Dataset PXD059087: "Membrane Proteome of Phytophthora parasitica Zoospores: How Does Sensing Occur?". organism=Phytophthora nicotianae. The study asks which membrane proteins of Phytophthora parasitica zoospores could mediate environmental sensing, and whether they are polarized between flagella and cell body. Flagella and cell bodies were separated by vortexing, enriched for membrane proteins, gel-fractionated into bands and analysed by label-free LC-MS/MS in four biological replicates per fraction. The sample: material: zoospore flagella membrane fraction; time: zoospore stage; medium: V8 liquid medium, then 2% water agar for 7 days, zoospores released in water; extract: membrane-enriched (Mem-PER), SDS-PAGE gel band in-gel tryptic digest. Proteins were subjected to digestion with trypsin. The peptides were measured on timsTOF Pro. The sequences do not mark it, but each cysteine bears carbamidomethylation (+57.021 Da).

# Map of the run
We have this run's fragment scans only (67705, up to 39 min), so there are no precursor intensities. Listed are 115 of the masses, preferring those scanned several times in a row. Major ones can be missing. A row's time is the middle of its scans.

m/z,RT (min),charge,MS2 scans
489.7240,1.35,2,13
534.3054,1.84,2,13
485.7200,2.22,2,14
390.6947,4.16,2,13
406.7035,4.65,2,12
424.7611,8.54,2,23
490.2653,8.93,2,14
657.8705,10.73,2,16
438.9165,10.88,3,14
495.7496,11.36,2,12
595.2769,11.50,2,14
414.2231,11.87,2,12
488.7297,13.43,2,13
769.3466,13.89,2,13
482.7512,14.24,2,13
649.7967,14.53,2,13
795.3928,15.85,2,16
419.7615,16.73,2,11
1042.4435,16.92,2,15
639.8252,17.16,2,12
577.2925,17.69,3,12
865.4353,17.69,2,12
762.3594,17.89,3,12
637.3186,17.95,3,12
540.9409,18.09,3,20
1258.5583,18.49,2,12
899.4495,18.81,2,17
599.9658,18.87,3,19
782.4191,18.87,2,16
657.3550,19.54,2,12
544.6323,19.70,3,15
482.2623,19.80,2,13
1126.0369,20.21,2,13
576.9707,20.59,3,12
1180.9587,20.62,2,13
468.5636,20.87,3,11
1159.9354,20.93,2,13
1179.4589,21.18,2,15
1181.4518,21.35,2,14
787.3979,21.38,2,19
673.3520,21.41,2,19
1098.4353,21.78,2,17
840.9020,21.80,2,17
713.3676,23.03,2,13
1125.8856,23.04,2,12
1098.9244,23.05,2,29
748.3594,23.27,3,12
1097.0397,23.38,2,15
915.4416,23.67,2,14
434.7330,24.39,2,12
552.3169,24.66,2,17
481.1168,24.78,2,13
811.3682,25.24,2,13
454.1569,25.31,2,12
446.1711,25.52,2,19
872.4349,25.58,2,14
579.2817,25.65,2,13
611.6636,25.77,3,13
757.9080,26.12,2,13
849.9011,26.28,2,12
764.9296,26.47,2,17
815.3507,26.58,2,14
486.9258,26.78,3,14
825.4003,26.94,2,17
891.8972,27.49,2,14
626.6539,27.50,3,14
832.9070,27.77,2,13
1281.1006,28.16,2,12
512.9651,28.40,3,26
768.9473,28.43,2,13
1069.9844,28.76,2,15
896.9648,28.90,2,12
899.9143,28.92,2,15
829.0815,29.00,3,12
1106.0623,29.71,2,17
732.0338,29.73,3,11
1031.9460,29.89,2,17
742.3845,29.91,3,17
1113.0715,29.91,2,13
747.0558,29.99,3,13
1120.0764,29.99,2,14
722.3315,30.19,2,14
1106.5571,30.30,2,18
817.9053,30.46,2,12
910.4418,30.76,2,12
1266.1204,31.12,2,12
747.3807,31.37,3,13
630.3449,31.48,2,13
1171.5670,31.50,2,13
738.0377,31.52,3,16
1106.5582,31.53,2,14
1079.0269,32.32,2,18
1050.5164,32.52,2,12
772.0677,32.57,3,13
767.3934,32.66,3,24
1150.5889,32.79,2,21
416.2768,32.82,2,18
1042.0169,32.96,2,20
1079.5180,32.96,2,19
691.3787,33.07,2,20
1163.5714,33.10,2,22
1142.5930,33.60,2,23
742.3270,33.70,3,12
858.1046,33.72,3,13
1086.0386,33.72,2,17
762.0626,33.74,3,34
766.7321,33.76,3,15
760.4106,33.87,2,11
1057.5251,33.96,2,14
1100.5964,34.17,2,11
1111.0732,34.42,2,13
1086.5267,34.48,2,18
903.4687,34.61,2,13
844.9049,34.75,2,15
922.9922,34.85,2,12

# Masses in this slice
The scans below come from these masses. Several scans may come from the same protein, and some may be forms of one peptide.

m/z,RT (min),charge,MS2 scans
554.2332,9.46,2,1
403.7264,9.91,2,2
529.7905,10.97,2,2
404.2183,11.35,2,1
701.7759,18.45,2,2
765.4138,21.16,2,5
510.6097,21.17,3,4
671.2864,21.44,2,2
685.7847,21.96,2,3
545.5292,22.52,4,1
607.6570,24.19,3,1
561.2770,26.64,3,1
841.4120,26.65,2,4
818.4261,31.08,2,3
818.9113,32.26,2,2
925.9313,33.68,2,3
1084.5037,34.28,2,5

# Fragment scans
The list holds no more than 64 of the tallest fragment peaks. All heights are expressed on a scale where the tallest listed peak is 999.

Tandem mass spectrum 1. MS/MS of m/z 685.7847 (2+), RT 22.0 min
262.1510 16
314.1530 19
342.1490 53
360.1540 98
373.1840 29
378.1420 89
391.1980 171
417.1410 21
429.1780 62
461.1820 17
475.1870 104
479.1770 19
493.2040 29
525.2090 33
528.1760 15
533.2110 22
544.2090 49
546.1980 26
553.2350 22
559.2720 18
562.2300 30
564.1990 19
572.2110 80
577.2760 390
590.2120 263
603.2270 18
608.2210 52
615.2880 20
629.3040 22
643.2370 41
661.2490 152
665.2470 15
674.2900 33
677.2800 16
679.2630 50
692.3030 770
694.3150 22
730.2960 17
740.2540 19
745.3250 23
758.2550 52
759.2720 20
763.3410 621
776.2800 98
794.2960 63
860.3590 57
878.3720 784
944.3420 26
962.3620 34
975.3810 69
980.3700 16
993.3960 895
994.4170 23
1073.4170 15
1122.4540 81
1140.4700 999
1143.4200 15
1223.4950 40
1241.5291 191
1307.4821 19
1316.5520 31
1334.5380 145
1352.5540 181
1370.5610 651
Top hit: ETFDDADWESR
Estimated confidence: 99%
Other possibilities: none
Fragment matches:
262.1510	y_2
360.1540	b_3-H2O
373.1840	y_3-H2O
391.1980	y_3
475.1870	b_4-H2O
479.1770	int. TFDD
493.2040	b_4
559.2720	y_4-H2O
562.2300	y_9-NH3²⁺
577.2760	y_4
590.2120	b_5-H2O
608.2210	b_5
661.2490	b_6-H2O
674.2900	y_5-H2O
677.2800	parent-NH3²⁺
679.2630	b_6
692.3030	y_5
745.3250	y_6-H2O
763.3410	y_6
776.2800	b_7-H2O
794.2960	b_7
860.3590	y_7-H2O
878.3720	y_7
962.3620	b_8-H2O
975.3810	y_8-H2O
980.3700	b_8
993.3960	y_8
1122.4540	y_9-H2O
1140.4700	y_9
1223.4950	y_10-H2O
1241.5291	y_10
1370.5610	parent

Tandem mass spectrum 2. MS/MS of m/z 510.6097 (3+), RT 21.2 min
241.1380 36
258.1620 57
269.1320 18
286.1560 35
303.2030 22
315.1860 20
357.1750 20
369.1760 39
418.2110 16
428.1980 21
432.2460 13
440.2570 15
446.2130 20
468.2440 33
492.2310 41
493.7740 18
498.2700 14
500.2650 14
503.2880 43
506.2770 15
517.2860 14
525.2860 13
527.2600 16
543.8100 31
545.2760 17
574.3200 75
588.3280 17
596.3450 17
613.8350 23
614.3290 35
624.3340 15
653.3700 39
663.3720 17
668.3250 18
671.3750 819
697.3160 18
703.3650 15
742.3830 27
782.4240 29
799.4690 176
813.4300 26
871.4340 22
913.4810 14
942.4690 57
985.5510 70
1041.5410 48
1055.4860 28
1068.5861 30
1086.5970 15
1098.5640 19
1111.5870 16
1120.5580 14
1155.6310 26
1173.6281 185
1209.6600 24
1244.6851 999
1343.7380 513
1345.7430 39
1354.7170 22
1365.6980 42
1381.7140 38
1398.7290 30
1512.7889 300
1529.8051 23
Top hit: WVASTWKPAAEVGK
Estimated confidence: 99%
Other possibilities: none
Fragment matches:
258.1620	a_2
286.1560	b_2
303.2030	y_3
357.1750	int. AEVG
369.1760	int. PAAE
432.2460	y_4
468.2440	int. PAAEV
503.2880	y_5
527.2600	b_5-H2O
543.8100	y_10²⁺
545.2760	b_5
574.3200	y_6
613.8350	y_12-H2O²⁺
614.3290	y_12-NH3²⁺
653.3700	y_7-H2O
663.3720	y_13-H2O²⁺
671.3750	y_7
799.4690	y_8
985.5510	y_9
1068.5861	y_10-H2O
1086.5970	y_10
1098.5640	b_10
1155.6310	y_11-H2O
1173.6281	y_11
1343.7380	y_13
1365.6980	b_13-H2O

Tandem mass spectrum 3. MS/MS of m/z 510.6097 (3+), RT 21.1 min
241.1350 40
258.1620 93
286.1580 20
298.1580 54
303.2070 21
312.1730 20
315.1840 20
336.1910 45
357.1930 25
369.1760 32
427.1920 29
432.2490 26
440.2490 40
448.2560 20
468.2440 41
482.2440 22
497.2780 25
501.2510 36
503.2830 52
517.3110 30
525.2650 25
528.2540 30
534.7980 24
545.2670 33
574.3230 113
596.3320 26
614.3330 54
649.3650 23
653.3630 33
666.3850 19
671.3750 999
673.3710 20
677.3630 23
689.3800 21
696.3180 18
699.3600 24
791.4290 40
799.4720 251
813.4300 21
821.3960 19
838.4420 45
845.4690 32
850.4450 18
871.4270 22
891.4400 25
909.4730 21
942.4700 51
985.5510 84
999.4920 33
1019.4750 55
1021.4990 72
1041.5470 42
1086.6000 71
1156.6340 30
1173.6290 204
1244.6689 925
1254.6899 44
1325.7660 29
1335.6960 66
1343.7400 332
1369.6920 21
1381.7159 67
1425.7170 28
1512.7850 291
Same precursor as scan 2 and at about the same time. Shared peaks include that scan's y_5, y_6, y_7, y_8, y_9, y_10, y_11 and y_13.
Top hit: WVASTWKPAAEVGK
Estimated confidence: 99%
Other possibilities: none
Fragment matches:
258.1620	a_2
286.1580	b_2
303.2070	y_3
315.1840	int. WK
336.1910	y_7²⁺
357.1930	b_3
369.1760	int. PAAE
432.2490	y_4
468.2440	int. PAAEV
503.2830	y_5
525.2650	int. PAAEVG
534.7980	y_10-H2O²⁺
574.3230	y_6
653.3630	y_7-H2O
671.3750	y_7
799.4720	y_8
985.5510	y_9
1086.6000	y_10
1173.6290	y_11
1244.6689	y_12
1343.7400	y_13

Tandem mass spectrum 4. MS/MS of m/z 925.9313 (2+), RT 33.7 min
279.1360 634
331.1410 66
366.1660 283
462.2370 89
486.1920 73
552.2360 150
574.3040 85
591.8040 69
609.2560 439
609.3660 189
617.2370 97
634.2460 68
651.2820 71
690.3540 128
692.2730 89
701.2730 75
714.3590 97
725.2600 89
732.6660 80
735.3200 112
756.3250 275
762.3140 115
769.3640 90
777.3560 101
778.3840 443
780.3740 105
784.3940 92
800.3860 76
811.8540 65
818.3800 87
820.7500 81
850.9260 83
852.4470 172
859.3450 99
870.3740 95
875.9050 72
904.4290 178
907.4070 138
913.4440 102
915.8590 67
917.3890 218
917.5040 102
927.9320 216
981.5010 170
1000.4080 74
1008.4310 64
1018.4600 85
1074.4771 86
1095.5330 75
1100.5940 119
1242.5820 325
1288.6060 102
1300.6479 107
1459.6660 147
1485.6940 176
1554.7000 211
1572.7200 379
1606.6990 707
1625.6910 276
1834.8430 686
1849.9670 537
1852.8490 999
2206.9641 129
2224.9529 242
Top hit: LLPADVDQENFGGESPY
Estimated confidence: 99%
Other possibilities: none
Fragment matches:
279.1360	y_2
366.1660	y_3
552.2360	y_5
609.2560	y_6
609.3660	b_6
756.3250	y_7
852.4470	b_8
870.3740	y_8
981.5010	b_9
1095.5330	b_10
1242.5820	b_11
1485.6940	b_14
1554.7000	b_15-H2O
1572.7200	b_15
1606.6990	y_15-H2O

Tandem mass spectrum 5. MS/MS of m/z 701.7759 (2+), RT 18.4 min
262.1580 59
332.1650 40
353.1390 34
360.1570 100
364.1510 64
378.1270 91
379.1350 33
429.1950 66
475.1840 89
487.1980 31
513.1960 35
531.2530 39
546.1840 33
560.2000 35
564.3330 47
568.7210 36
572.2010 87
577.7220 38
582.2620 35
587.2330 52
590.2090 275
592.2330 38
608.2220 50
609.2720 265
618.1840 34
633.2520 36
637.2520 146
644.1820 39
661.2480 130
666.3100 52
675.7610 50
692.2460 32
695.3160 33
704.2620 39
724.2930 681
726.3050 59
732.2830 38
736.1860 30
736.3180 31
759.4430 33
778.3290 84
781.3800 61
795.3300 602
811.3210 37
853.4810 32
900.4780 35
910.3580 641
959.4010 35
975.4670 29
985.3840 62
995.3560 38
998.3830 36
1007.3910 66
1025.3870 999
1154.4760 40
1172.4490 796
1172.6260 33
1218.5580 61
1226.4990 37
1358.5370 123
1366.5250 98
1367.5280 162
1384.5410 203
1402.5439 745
Compared with scan 1, the neutral mass is about 31.98 Da heavier. Recurring here: scan 1's b_5. Shifted by that mass: scan 1's y_5 to 724.2930, y_6 to 795.3300, y_7 to 910.3580, y_8 to 1025.3870, y_9 to 1172.4490.
Top hit: ETFDDADW[Dioxidation]ESR
Estimated confidence: 85%
Other possibilities: none
Fragment matches:
360.1570	b_3-H2O
364.1510	int. TFD
475.1840	b_4-H2O
513.1960	y_8²⁺
577.7220	y_9-H2O²⁺
590.2090	b_5-H2O
592.2330	y_4-NH3
608.2220	b_5
637.2520	y_10²⁺
661.2480	b_6-H2O
724.2930	y_5
795.3300	y_6
910.3580	y_7
1025.3870	y_8
1172.4490	y_9
1402.5439	parent

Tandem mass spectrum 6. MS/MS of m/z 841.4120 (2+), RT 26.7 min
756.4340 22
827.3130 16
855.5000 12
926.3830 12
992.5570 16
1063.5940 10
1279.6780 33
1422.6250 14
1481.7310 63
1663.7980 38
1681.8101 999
Top hit: AESDTDAHVYSFVLK
Estimated confidence: 99%
Other possibilities: none
Fragment matches:
756.4340	y_6
827.3130	b_8
855.5000	y_7
926.3830	b_9
992.5570	y_8
1063.5940	y_9
1279.6780	y_11
1422.6250	b_13
1481.7310	y_13
1681.8101	parent

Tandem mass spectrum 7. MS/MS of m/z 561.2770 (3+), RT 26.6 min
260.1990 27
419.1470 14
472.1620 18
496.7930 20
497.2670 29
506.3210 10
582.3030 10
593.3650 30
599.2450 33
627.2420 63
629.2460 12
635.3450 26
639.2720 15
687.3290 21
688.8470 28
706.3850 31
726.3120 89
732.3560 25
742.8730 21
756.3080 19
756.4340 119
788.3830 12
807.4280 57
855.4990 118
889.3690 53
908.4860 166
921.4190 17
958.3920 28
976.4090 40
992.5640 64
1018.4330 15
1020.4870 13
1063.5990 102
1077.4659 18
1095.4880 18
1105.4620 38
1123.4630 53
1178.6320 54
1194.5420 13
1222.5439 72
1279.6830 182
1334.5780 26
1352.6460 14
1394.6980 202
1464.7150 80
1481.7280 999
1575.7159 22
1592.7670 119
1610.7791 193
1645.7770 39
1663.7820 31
Same neutral mass as scan 6, at another charge and at about the same time. Shared peaks include that scan's y_6, y_7, y_8, y_9, y_11 and y_13.
Top hit: AESDTDAHVYSFVLK
Estimated confidence: 99%
Other possibilities: none
Fragment matches:
260.1990	y_2
496.7930	y_8²⁺
593.3650	y_5
688.8470	y_12-H2O²⁺
732.3560	y_13-H2O²⁺
756.4340	y_6
855.4990	y_7
992.5640	y_8
1063.5990	y_9
1178.6320	y_10
1279.6830	y_11
1394.6980	y_12
1464.7150	y_13-NH3
1481.7280	y_13
1592.7670	y_14-H2O
1610.7791	y_14

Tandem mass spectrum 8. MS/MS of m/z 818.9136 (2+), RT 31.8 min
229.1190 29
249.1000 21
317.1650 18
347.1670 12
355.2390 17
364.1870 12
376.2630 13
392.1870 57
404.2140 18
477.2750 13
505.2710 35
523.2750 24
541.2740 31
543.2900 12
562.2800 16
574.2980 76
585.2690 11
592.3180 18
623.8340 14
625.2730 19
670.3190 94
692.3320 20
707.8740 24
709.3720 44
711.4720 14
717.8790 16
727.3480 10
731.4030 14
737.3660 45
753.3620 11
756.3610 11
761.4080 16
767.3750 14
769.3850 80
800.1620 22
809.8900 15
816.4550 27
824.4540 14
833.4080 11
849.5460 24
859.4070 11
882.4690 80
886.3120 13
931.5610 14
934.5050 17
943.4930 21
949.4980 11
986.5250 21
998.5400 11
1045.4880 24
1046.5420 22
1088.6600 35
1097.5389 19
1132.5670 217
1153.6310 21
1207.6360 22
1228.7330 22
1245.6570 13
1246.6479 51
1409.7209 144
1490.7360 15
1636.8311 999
Top hit: DLYLSYLVQ[Deamidated]HEQK
Estimated confidence: 98%
Other possibilities: none
Fragment matches:
229.1190	b_2
364.1870	a_3
392.1870	b_3
404.2140	y_3
477.2750	a_4
505.2710	b_4
523.2750	y_8²⁺
541.2740	y_4
574.2980	b_5-H2O
670.3190	y_5
737.3660	b_6-H2O
761.4080	y_12²⁺
769.3850	y_6
882.4690	y_7
949.4980	b_8-H2O
1132.5670	y_9
1245.6570	y_10
1490.7360	b_12
1636.8311	parent

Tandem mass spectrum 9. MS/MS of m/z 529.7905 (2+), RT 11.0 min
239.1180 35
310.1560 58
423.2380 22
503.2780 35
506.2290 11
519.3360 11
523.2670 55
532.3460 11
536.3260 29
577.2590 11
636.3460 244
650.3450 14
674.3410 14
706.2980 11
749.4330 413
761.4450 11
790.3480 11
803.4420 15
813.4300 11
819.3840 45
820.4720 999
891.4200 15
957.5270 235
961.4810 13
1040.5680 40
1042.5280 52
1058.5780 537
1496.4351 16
Top hit: THAILNYAR
Estimated confidence: 99%
Other possibilities: none
Fragment matches:
239.1180	b_2
310.1560	b_3
423.2380	b_4
506.2290	y_4-NH3
523.2670	y_4
536.3260	b_5
636.3460	y_5
749.4330	y_6
803.4420	y_7-NH3
813.4300	b_7
820.4720	y_7
957.5270	y_8
1058.5780	parent

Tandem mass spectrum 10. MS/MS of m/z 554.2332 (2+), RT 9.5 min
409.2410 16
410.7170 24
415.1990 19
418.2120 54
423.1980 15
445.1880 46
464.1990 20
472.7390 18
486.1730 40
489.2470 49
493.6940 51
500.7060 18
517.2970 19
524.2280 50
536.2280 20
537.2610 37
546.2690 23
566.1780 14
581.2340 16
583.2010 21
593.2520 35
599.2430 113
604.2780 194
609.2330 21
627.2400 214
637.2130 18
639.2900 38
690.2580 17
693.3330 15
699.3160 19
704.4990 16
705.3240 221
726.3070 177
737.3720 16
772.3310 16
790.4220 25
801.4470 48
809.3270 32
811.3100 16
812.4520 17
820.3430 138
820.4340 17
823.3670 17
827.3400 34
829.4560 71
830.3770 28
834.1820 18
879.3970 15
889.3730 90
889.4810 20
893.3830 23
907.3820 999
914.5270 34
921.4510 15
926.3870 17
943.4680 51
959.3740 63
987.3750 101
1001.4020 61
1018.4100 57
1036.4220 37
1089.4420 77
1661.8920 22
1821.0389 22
Compared with scan 7, this peptide measures about 574.36 Da lighter. Moved by the same mass: scan 7's y_8 to 418.2120 (y_3 here), y_9 to 489.2470 (y_4 here), y_10 to 604.2780 (y_5 here), y_11 to 705.3240 (y_6 here), y_12 to 820.3430 (y_7 here).
Top hit: AESDTDAHVY
Estimated confidence: 99%
Other possibilities: none
Fragment matches:
418.2120	y_3
423.1980	int. DAHV
445.1880	y_8-H2O²⁺
489.2470	y_4
604.2780	y_5
690.2580	b_7
705.3240	y_6
820.3430	y_7
889.3730	y_8-H2O
907.3820	y_8
926.3870	b_9
1018.4100	y_9-H2O
1036.4220	y_9

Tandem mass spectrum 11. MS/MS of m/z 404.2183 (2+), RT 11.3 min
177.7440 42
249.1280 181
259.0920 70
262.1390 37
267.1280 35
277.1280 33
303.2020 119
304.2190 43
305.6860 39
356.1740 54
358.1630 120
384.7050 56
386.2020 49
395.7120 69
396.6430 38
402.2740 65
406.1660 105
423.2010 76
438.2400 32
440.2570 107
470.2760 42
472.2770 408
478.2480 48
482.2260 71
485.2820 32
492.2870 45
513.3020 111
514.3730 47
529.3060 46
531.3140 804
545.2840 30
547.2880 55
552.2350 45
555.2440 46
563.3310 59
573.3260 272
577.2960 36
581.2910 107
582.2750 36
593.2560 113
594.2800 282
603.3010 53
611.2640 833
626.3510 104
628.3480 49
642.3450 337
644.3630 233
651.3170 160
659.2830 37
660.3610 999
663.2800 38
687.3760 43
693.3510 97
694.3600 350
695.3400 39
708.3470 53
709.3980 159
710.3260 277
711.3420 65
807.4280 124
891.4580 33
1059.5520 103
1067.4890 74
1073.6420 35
Top hit: FEQ[Deamidated]VVGK
Estimated confidence: 95%
Other possibilities: none
Fragment matches:
249.1280	a_2
303.2020	y_3
358.1630	int. EQ[Deamidated]V
395.7120	parent-NH3²⁺
402.2740	y_4
406.1660	b_3
531.3140	y_5
642.3450	y_6-H2O
660.3610	y_6
807.4280	parent

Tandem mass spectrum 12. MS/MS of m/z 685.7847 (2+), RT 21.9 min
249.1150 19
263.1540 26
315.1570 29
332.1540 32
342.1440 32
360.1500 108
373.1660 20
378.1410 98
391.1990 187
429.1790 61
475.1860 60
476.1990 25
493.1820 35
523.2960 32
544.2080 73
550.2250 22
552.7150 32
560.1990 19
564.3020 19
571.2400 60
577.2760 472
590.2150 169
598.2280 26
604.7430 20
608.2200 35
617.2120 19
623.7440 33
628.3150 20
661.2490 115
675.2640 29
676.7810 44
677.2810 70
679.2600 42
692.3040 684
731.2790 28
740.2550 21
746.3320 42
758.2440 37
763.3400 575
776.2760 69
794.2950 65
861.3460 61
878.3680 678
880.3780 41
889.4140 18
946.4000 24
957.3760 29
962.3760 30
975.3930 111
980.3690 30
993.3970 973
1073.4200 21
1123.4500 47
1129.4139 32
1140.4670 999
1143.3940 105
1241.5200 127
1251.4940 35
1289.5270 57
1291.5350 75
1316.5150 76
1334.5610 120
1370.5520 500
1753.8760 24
Same precursor as scan 1 and at about the same time. The peaks in common include scan 1's y_3, y_4, y_5, y_6, y_7, y_8, y_9 and y_10.
Top hit: ETFDDADWESR
Estimated confidence: 99%
Other possibilities: none
Fragment matches:
373.1660	y_6-H2O²⁺
391.1990	y_3
475.1860	b_4-H2O
577.2760	y_4
590.2150	b_5-H2O
608.2200	b_5
661.2490	b_6-H2O
676.7810	parent-H2O²⁺
677.2810	parent-H2O²⁺ M+1
679.2600	b_6
692.3040	y_5
763.3400	y_6
776.2760	b_7-H2O
794.2950	b_7
861.3460	y_7-NH3
878.3680	y_7
975.3930	y_8-H2O
980.3690	b_8
993.3970	y_8
1123.4500	y_9-NH3
1140.4670	y_9
1241.5200	y_10
1370.5520	parent

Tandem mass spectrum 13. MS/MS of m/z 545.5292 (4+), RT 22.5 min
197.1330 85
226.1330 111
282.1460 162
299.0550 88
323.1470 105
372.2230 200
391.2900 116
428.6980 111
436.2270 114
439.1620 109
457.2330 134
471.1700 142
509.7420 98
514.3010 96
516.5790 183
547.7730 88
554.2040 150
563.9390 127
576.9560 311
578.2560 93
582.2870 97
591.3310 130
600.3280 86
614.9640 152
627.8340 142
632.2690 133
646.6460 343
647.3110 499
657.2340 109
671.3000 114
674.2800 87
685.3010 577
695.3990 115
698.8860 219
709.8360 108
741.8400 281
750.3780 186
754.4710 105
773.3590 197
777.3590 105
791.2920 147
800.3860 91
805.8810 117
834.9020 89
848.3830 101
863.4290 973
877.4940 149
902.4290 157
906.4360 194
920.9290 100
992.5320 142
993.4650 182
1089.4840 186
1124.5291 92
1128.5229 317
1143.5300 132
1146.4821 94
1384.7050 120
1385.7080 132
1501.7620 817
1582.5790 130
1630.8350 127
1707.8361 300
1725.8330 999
Top hit: QIPDPEDKKPEEWDDIPK
Estimated confidence: 45%
Other possibilities: none
Fragment matches:
372.2230	int. DKK
436.2270	b_4-H2O
646.6460	y_16³⁺
750.3780	y_12²⁺
805.8810	y_13-H2O²⁺
863.4290	y_14²⁺
902.4290	y_7
906.4360	b_8-NH3
920.9290	y_15²⁺
1128.5229	y_9
1384.7050	y_11
1385.7080	y_11 M+1
1707.8361	y_14-H2O
1725.8330	y_14

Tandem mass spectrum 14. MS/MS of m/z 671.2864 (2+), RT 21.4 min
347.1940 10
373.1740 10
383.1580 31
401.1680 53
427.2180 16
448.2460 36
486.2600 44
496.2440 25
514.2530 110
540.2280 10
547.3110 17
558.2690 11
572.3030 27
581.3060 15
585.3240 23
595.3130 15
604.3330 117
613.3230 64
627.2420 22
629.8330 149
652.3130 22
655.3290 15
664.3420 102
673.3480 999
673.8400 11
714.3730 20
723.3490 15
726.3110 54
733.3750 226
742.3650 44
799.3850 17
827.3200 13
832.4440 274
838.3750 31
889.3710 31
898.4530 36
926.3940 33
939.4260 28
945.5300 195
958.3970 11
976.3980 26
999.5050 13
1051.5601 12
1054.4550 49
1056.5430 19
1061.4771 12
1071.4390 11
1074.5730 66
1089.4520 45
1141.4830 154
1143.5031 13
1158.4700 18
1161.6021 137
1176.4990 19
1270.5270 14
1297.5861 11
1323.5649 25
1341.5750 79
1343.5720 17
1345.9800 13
Relative to scan 10, the neutral mass is about 234.11 Da heavier. The peaks in common include that scan's b_9. Shifted by that mass: that scan's y_3 to 652.3130 (y_5 here), y_4 to 723.3490 (y_6 here), y_5 to 838.3750 (y_7 here), y_6 to 939.4260 (y_8 here), y_7 to 1054.4550 (y_9 here).
Top hit: AESDTDAHVYSF
Estimated confidence: 90%
Other possibilities: none
Fragment matches:
652.3130	y_5
723.3490	y_6
827.3200	b_8
838.3750	y_7
926.3940	b_9
939.4260	y_8
1054.4550	y_9
1071.4390	b_10-H2O
1089.4520	b_10
1141.4830	y_10
1158.4700	b_11-H2O
1270.5270	y_11

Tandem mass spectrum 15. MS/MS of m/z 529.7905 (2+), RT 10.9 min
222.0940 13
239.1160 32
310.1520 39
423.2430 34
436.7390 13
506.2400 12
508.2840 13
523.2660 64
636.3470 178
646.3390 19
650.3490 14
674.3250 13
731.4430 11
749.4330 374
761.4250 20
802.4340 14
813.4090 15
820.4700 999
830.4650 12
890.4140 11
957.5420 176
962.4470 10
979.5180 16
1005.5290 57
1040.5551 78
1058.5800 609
The same precursor as scan 9 and at about the same time. Recurring here: scan 9's b_2, b_3, b_4, y_4, y_5, y_6, y_7 and y_8.
Top hit: THAILNYAR
Estimated confidence: 99%
Other possibilities: none
Fragment matches:
239.1160	b_2
310.1520	b_3
423.2430	b_4
506.2400	y_4-NH3
523.2660	y_4
636.3470	y_5
749.4330	y_6
820.4700	y_7
957.5420	y_8
1058.5800	parent

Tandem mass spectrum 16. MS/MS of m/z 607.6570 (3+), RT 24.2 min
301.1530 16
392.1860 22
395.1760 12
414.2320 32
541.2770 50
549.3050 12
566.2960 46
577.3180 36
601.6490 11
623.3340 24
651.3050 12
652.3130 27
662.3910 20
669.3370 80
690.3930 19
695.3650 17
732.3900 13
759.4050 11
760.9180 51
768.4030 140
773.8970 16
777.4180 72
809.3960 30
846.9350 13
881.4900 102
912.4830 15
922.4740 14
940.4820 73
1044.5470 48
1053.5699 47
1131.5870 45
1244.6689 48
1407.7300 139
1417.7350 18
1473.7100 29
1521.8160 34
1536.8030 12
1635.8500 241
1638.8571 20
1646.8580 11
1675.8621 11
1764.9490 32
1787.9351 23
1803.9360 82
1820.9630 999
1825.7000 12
Top hit: GKDLYLSYLVQHEQK
Estimated confidence: 99%
Other possibilities: none
Fragment matches:
301.1530	b_3
392.1860	int. DLY
414.2320	b_4
541.2770	y_4
566.2960	y_9²⁺
601.6490	parent-H2O³⁺
652.3130	y_5-NH3
662.3910	a_6
669.3370	y_5
690.3930	b_6
695.3650	y_11-H2O²⁺
759.4050	b_7-H2O
760.9180	y_12²⁺
768.4030	y_6
773.8970	b_13²⁺
777.4180	b_7
881.4900	y_7
912.4830	a_8
922.4740	b_8-H2O
940.4820	b_8
1044.5470	y_8
1053.5699	b_9
1131.5870	y_9
1244.6689	y_10
1407.7300	y_11
1417.7350	b_12
1635.8500	y_13
1820.9630	parent

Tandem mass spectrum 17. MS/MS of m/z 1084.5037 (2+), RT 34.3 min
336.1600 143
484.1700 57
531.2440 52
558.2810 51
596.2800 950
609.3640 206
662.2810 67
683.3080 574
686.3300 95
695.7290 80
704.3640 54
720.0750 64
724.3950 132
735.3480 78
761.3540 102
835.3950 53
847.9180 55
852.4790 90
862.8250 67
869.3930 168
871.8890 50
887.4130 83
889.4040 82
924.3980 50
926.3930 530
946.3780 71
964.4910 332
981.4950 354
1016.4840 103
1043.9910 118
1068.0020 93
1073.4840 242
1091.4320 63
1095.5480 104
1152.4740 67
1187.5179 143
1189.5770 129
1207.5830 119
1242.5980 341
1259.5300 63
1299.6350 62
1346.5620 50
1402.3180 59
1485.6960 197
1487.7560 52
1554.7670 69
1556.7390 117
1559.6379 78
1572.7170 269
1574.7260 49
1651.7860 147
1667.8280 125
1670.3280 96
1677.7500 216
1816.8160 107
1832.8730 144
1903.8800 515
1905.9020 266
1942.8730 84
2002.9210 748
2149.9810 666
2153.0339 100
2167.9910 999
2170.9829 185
Relative to scan 4, the neutral mass is about 317.14 Da heavier. Recurring here: scan 4's b_6, b_9, b_10, b_11, b_14 and b_15. Shifted by that mass: scan 4's y_2 to 596.2800 (y_5 here), y_3 to 683.3080 (y_6 here), y_6 to 926.3930 (y_9 here), y_7 to 1073.4840 (y_10 here), y_8 to 1187.5179 (y_11 here).
Top hit: LLPADVDQENFGGESPYAVM[Oxidation]
Estimated confidence: 99%
Other possibilities: none
Fragment matches:
336.1600	y_3
596.2800	y_5
609.3640	b_6
683.3080	y_6
724.3950	b_7
926.3930	y_9
981.4950	b_9
1073.4840	y_10
1095.5480	b_10
1187.5179	y_11
1242.5980	b_11
1299.6350	b_12
1485.6960	b_14
1559.6379	y_14
1572.7170	b_15
1651.7860	b_16-H2O
1832.8730	b_17
1903.8800	b_18
2002.9210	b_19
2167.9910	parent

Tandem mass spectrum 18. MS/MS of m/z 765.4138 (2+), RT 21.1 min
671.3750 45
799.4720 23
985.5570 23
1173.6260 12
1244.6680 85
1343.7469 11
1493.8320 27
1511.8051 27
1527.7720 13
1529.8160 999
The same neutral mass as scan 2, at another charge and at about the same time. Shared peaks include scan 2's y_7, y_8, y_9, y_11 and y_13.
Top hit: WVASTWKPAAEVGK
Estimated confidence: 90%
Other possibilities: none
Fragment matches:
671.3750	y_7
799.4720	y_8
985.5570	y_9
1173.6260	y_11
1244.6680	y_12
1343.7469	y_13
1529.8160	parent

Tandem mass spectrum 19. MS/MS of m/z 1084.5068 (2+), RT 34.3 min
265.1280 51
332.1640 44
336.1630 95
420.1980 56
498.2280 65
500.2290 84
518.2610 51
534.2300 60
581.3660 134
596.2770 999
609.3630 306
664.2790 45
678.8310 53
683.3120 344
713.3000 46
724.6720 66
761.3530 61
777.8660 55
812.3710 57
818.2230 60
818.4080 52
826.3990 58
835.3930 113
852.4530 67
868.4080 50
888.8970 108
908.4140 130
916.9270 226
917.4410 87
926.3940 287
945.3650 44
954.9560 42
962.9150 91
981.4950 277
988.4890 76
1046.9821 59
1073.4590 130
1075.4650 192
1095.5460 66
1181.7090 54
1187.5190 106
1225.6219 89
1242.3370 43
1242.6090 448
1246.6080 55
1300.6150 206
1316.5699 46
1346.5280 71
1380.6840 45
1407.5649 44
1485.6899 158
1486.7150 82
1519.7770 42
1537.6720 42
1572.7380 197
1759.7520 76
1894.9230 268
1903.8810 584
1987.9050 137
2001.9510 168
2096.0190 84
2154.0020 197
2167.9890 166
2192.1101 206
Same precursor as scan 17 and at about the same time. Shared peaks include scan 17's b_14, b_15, b_18, y_3, y_5, y_6, y_9 and y_11.
Top hit: LLPADVDQENFGGESPYAVM[Oxidation]
Estimated confidence: 90%
Other possibilities: none
Fragment matches:
265.1280	y_2
332.1640	int. PYA
336.1630	y_3
581.3660	a_6
596.2770	y_5
609.3630	b_6
683.3120	y_6
812.3710	y_7
852.4530	b_8
926.3940	y_9
981.4950	b_9
1073.4590	y_10
1095.5460	b_10
1187.5190	y_11
1242.6090	b_11
1316.5699	y_12
1485.6899	b_14
1572.7380	b_15
1903.8810	b_18
2167.9890	parent

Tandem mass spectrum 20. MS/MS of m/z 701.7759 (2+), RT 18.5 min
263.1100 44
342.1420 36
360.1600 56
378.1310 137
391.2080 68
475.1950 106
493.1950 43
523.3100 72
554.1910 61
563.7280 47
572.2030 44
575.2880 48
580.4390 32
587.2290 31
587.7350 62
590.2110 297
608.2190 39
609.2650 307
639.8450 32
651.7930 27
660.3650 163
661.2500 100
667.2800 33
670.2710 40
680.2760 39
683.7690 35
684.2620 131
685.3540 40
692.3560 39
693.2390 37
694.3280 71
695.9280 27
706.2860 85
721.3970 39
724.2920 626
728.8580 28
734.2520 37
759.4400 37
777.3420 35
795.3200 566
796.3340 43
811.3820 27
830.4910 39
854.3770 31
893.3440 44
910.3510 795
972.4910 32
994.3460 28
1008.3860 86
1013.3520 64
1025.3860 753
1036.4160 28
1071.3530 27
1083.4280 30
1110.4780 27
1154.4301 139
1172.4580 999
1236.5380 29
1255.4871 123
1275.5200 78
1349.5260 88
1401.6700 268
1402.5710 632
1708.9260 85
The same precursor as scan 5 and at about the same time. Recurring here: scan 5's b_5, y_5, y_6, y_7, y_8 and y_9.
Top hit: ETFDDADW[Dioxidation]ESR
Estimated confidence: 90%
Other possibilities: none
Fragment matches:
360.1600	b_3-H2O
378.1310	int. FDD
493.1950	b_4
590.2110	b_5-H2O
608.2190	b_5
609.2650	y_4
661.2500	b_6-H2O
706.2860	y_5-H2O
724.2920	y_5
795.3200	y_6
893.3440	y_7-NH3
910.3510	y_7
994.3460	b_8-H2O
1025.3860	y_8
1154.4301	y_9-H2O
1172.4580	y_9
1255.4871	y_10-H2O

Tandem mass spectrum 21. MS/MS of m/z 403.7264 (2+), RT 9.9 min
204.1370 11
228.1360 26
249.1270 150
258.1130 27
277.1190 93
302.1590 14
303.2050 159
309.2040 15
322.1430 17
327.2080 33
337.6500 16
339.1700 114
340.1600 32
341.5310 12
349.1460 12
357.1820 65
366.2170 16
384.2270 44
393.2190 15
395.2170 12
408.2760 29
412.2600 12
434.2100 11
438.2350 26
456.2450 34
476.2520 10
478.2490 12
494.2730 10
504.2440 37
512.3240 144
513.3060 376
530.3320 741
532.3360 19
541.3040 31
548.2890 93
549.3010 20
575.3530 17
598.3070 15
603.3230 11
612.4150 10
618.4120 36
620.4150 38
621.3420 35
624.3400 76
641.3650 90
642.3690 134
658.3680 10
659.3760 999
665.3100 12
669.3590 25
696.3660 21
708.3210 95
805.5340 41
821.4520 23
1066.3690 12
Against scan 11, this peptide measures about 0.98 Da lighter. Recurring here: that scan's y_3. Moved by the same mass: that scan's y_5 to 530.3320, y_6 to 659.3760.
Top hit: FEQVVGK
Estimated confidence: 90%
Other possibilities: none
Fragment matches:
204.1370	y_2
228.1360	int. QV
249.1270	a_2
277.1190	b_2
303.2050	y_3
339.1700	int. EQV-H2O
357.1820	int. EQV
384.2270	int. QVVG
395.2170	parent-NH3²⁺
456.2450	int. EQVV
476.2520	a_4
504.2440	b_4
513.3060	y_5-NH3
530.3320	y_5
603.3230	b_5
641.3650	y_6-H2O
659.3760	y_6

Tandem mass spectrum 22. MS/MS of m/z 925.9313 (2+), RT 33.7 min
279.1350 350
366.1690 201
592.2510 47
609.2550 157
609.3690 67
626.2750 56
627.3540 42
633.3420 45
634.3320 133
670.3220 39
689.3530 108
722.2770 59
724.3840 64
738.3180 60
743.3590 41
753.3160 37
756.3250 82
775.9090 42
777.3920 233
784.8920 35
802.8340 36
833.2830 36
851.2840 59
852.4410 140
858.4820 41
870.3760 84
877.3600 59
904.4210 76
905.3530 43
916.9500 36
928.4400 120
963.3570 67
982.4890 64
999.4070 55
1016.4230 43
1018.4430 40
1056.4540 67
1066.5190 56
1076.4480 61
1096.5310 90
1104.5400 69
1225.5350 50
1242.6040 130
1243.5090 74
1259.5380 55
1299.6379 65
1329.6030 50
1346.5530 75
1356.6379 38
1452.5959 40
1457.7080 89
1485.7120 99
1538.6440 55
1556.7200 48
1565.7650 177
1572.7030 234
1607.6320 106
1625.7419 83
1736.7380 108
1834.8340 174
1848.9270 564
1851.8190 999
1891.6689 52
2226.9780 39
The same precursor as scan 4 and at about the same time. Shared peaks include scan 4's b_11, b_14, b_15, y_2, y_3, y_6, y_7 and y_8.
Top hit: LLPADVDQENFGGESPY
Estimated confidence: 99%
Other possibilities: none
Fragment matches:
279.1350	y_2
366.1690	y_3
609.2550	y_6
609.3690	b_6
724.3840	b_7
738.3180	y_7-H2O
756.3250	y_7
852.4410	b_8
870.3760	y_8
999.4070	y_9
1242.6040	b_11
1299.6379	b_12
1356.6379	b_13
1485.7120	b_14
1572.7030	b_15
1607.6320	y_15-NH3

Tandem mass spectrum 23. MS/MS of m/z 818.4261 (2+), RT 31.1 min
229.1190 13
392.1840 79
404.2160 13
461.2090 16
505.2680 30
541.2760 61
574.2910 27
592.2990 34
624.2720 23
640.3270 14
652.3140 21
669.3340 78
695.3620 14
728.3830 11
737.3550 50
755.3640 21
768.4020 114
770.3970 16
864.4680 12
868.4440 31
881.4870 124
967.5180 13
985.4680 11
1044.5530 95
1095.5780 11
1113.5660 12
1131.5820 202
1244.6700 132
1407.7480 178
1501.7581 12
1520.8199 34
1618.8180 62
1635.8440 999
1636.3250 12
Against scan 8, this peptide measures about 0.97 Da lighter. Recurring here: that scan's b_2, b_3, b_4, y_3 and y_4. Shifted by that mass: scan 8's y_5 to 669.3340, y_6 to 768.4020, y_7 to 881.4870, y_9 to 1131.5820, y_10 to 1244.6700.
Top hit: DLYLSYLVQHEQK
Estimated confidence: 99%
Other possibilities: none
Fragment matches:
229.1190	b_2
392.1840	b_3
404.2160	y_3
505.2680	b_4
541.2760	y_4
574.2910	b_5-H2O
592.2990	b_5
652.3140	y_5-NH3
669.3340	y_5
695.3620	y_11-H2O²⁺
737.3550	b_6-H2O
755.3640	b_6
768.4020	y_6
864.4680	y_7-NH3
868.4440	b_7
881.4870	y_7
967.5180	b_8
1044.5530	y_8
1095.5780	b_9
1113.5660	y_9-H2O
1131.5820	y_9
1244.6700	y_10
1520.8199	y_12
1635.8440	parent

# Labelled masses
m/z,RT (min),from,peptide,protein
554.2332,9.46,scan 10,AESDTDAHVY,Calreticulin (W2NYX4)
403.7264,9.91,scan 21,FEQVVGK,Calreticulin (W2NYX4)
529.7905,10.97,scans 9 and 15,THAILNYAR,Calreticulin (W2NYX4)
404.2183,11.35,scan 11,FEQ[Deamidated]VVGK,Calreticulin (W2NYX4)
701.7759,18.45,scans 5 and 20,ETFDDADW[Dioxidation]ESR,Calreticulin (W2NYX4)
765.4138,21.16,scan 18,WVASTWKPAAEVGK,Calreticulin (W2NYX4)
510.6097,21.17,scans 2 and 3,WVASTWKPAAEVGK,Calreticulin (W2NYX4)
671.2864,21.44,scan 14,AESDTDAHVYSF,Calreticulin (W2NYX4)
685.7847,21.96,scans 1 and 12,ETFDDADWESR,Calreticulin (W2NYX4)
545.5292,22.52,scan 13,QIPDPEDKKPEEWDDIPK (only a guess),"a variant or close relative of Calreticulin (W2NYX4), if the peptide is right"
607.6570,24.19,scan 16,GKDLYLSYLVQHEQK,Calreticulin (W2NYX4)
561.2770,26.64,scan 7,AESDTDAHVYSFVLK,Calreticulin (W2NYX4)
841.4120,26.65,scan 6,AESDTDAHVYSFVLK,Calreticulin (W2NYX4)
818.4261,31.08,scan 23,DLYLSYLVQHEQK,Calreticulin (W2NYX4)
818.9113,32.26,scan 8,DLYLSYLVQ[Deamidated]HEQK,Calreticulin (W2NYX4)
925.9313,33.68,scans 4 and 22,LLPADVDQENFGGESPY,Calreticulin (W2NYX4)
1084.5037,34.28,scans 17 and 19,LLPADVDQENFGGESPYAVM[Oxidation],Calreticulin (W2NYX4)

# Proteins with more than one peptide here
- Scans 1, 2, 3, 4, 5, 6, 7, 8, 9, 10, 11, 12, 14, 15, 16, 17, 18, 19, 20, 21, 22 and 23: 11 peptides of Calreticulin (L914_03339, W2NYX4). These scans cover residues 59-90, 123-137, 147-166, 178-186 and 202-216 of its 458 residues. Scan 13 may belong here too.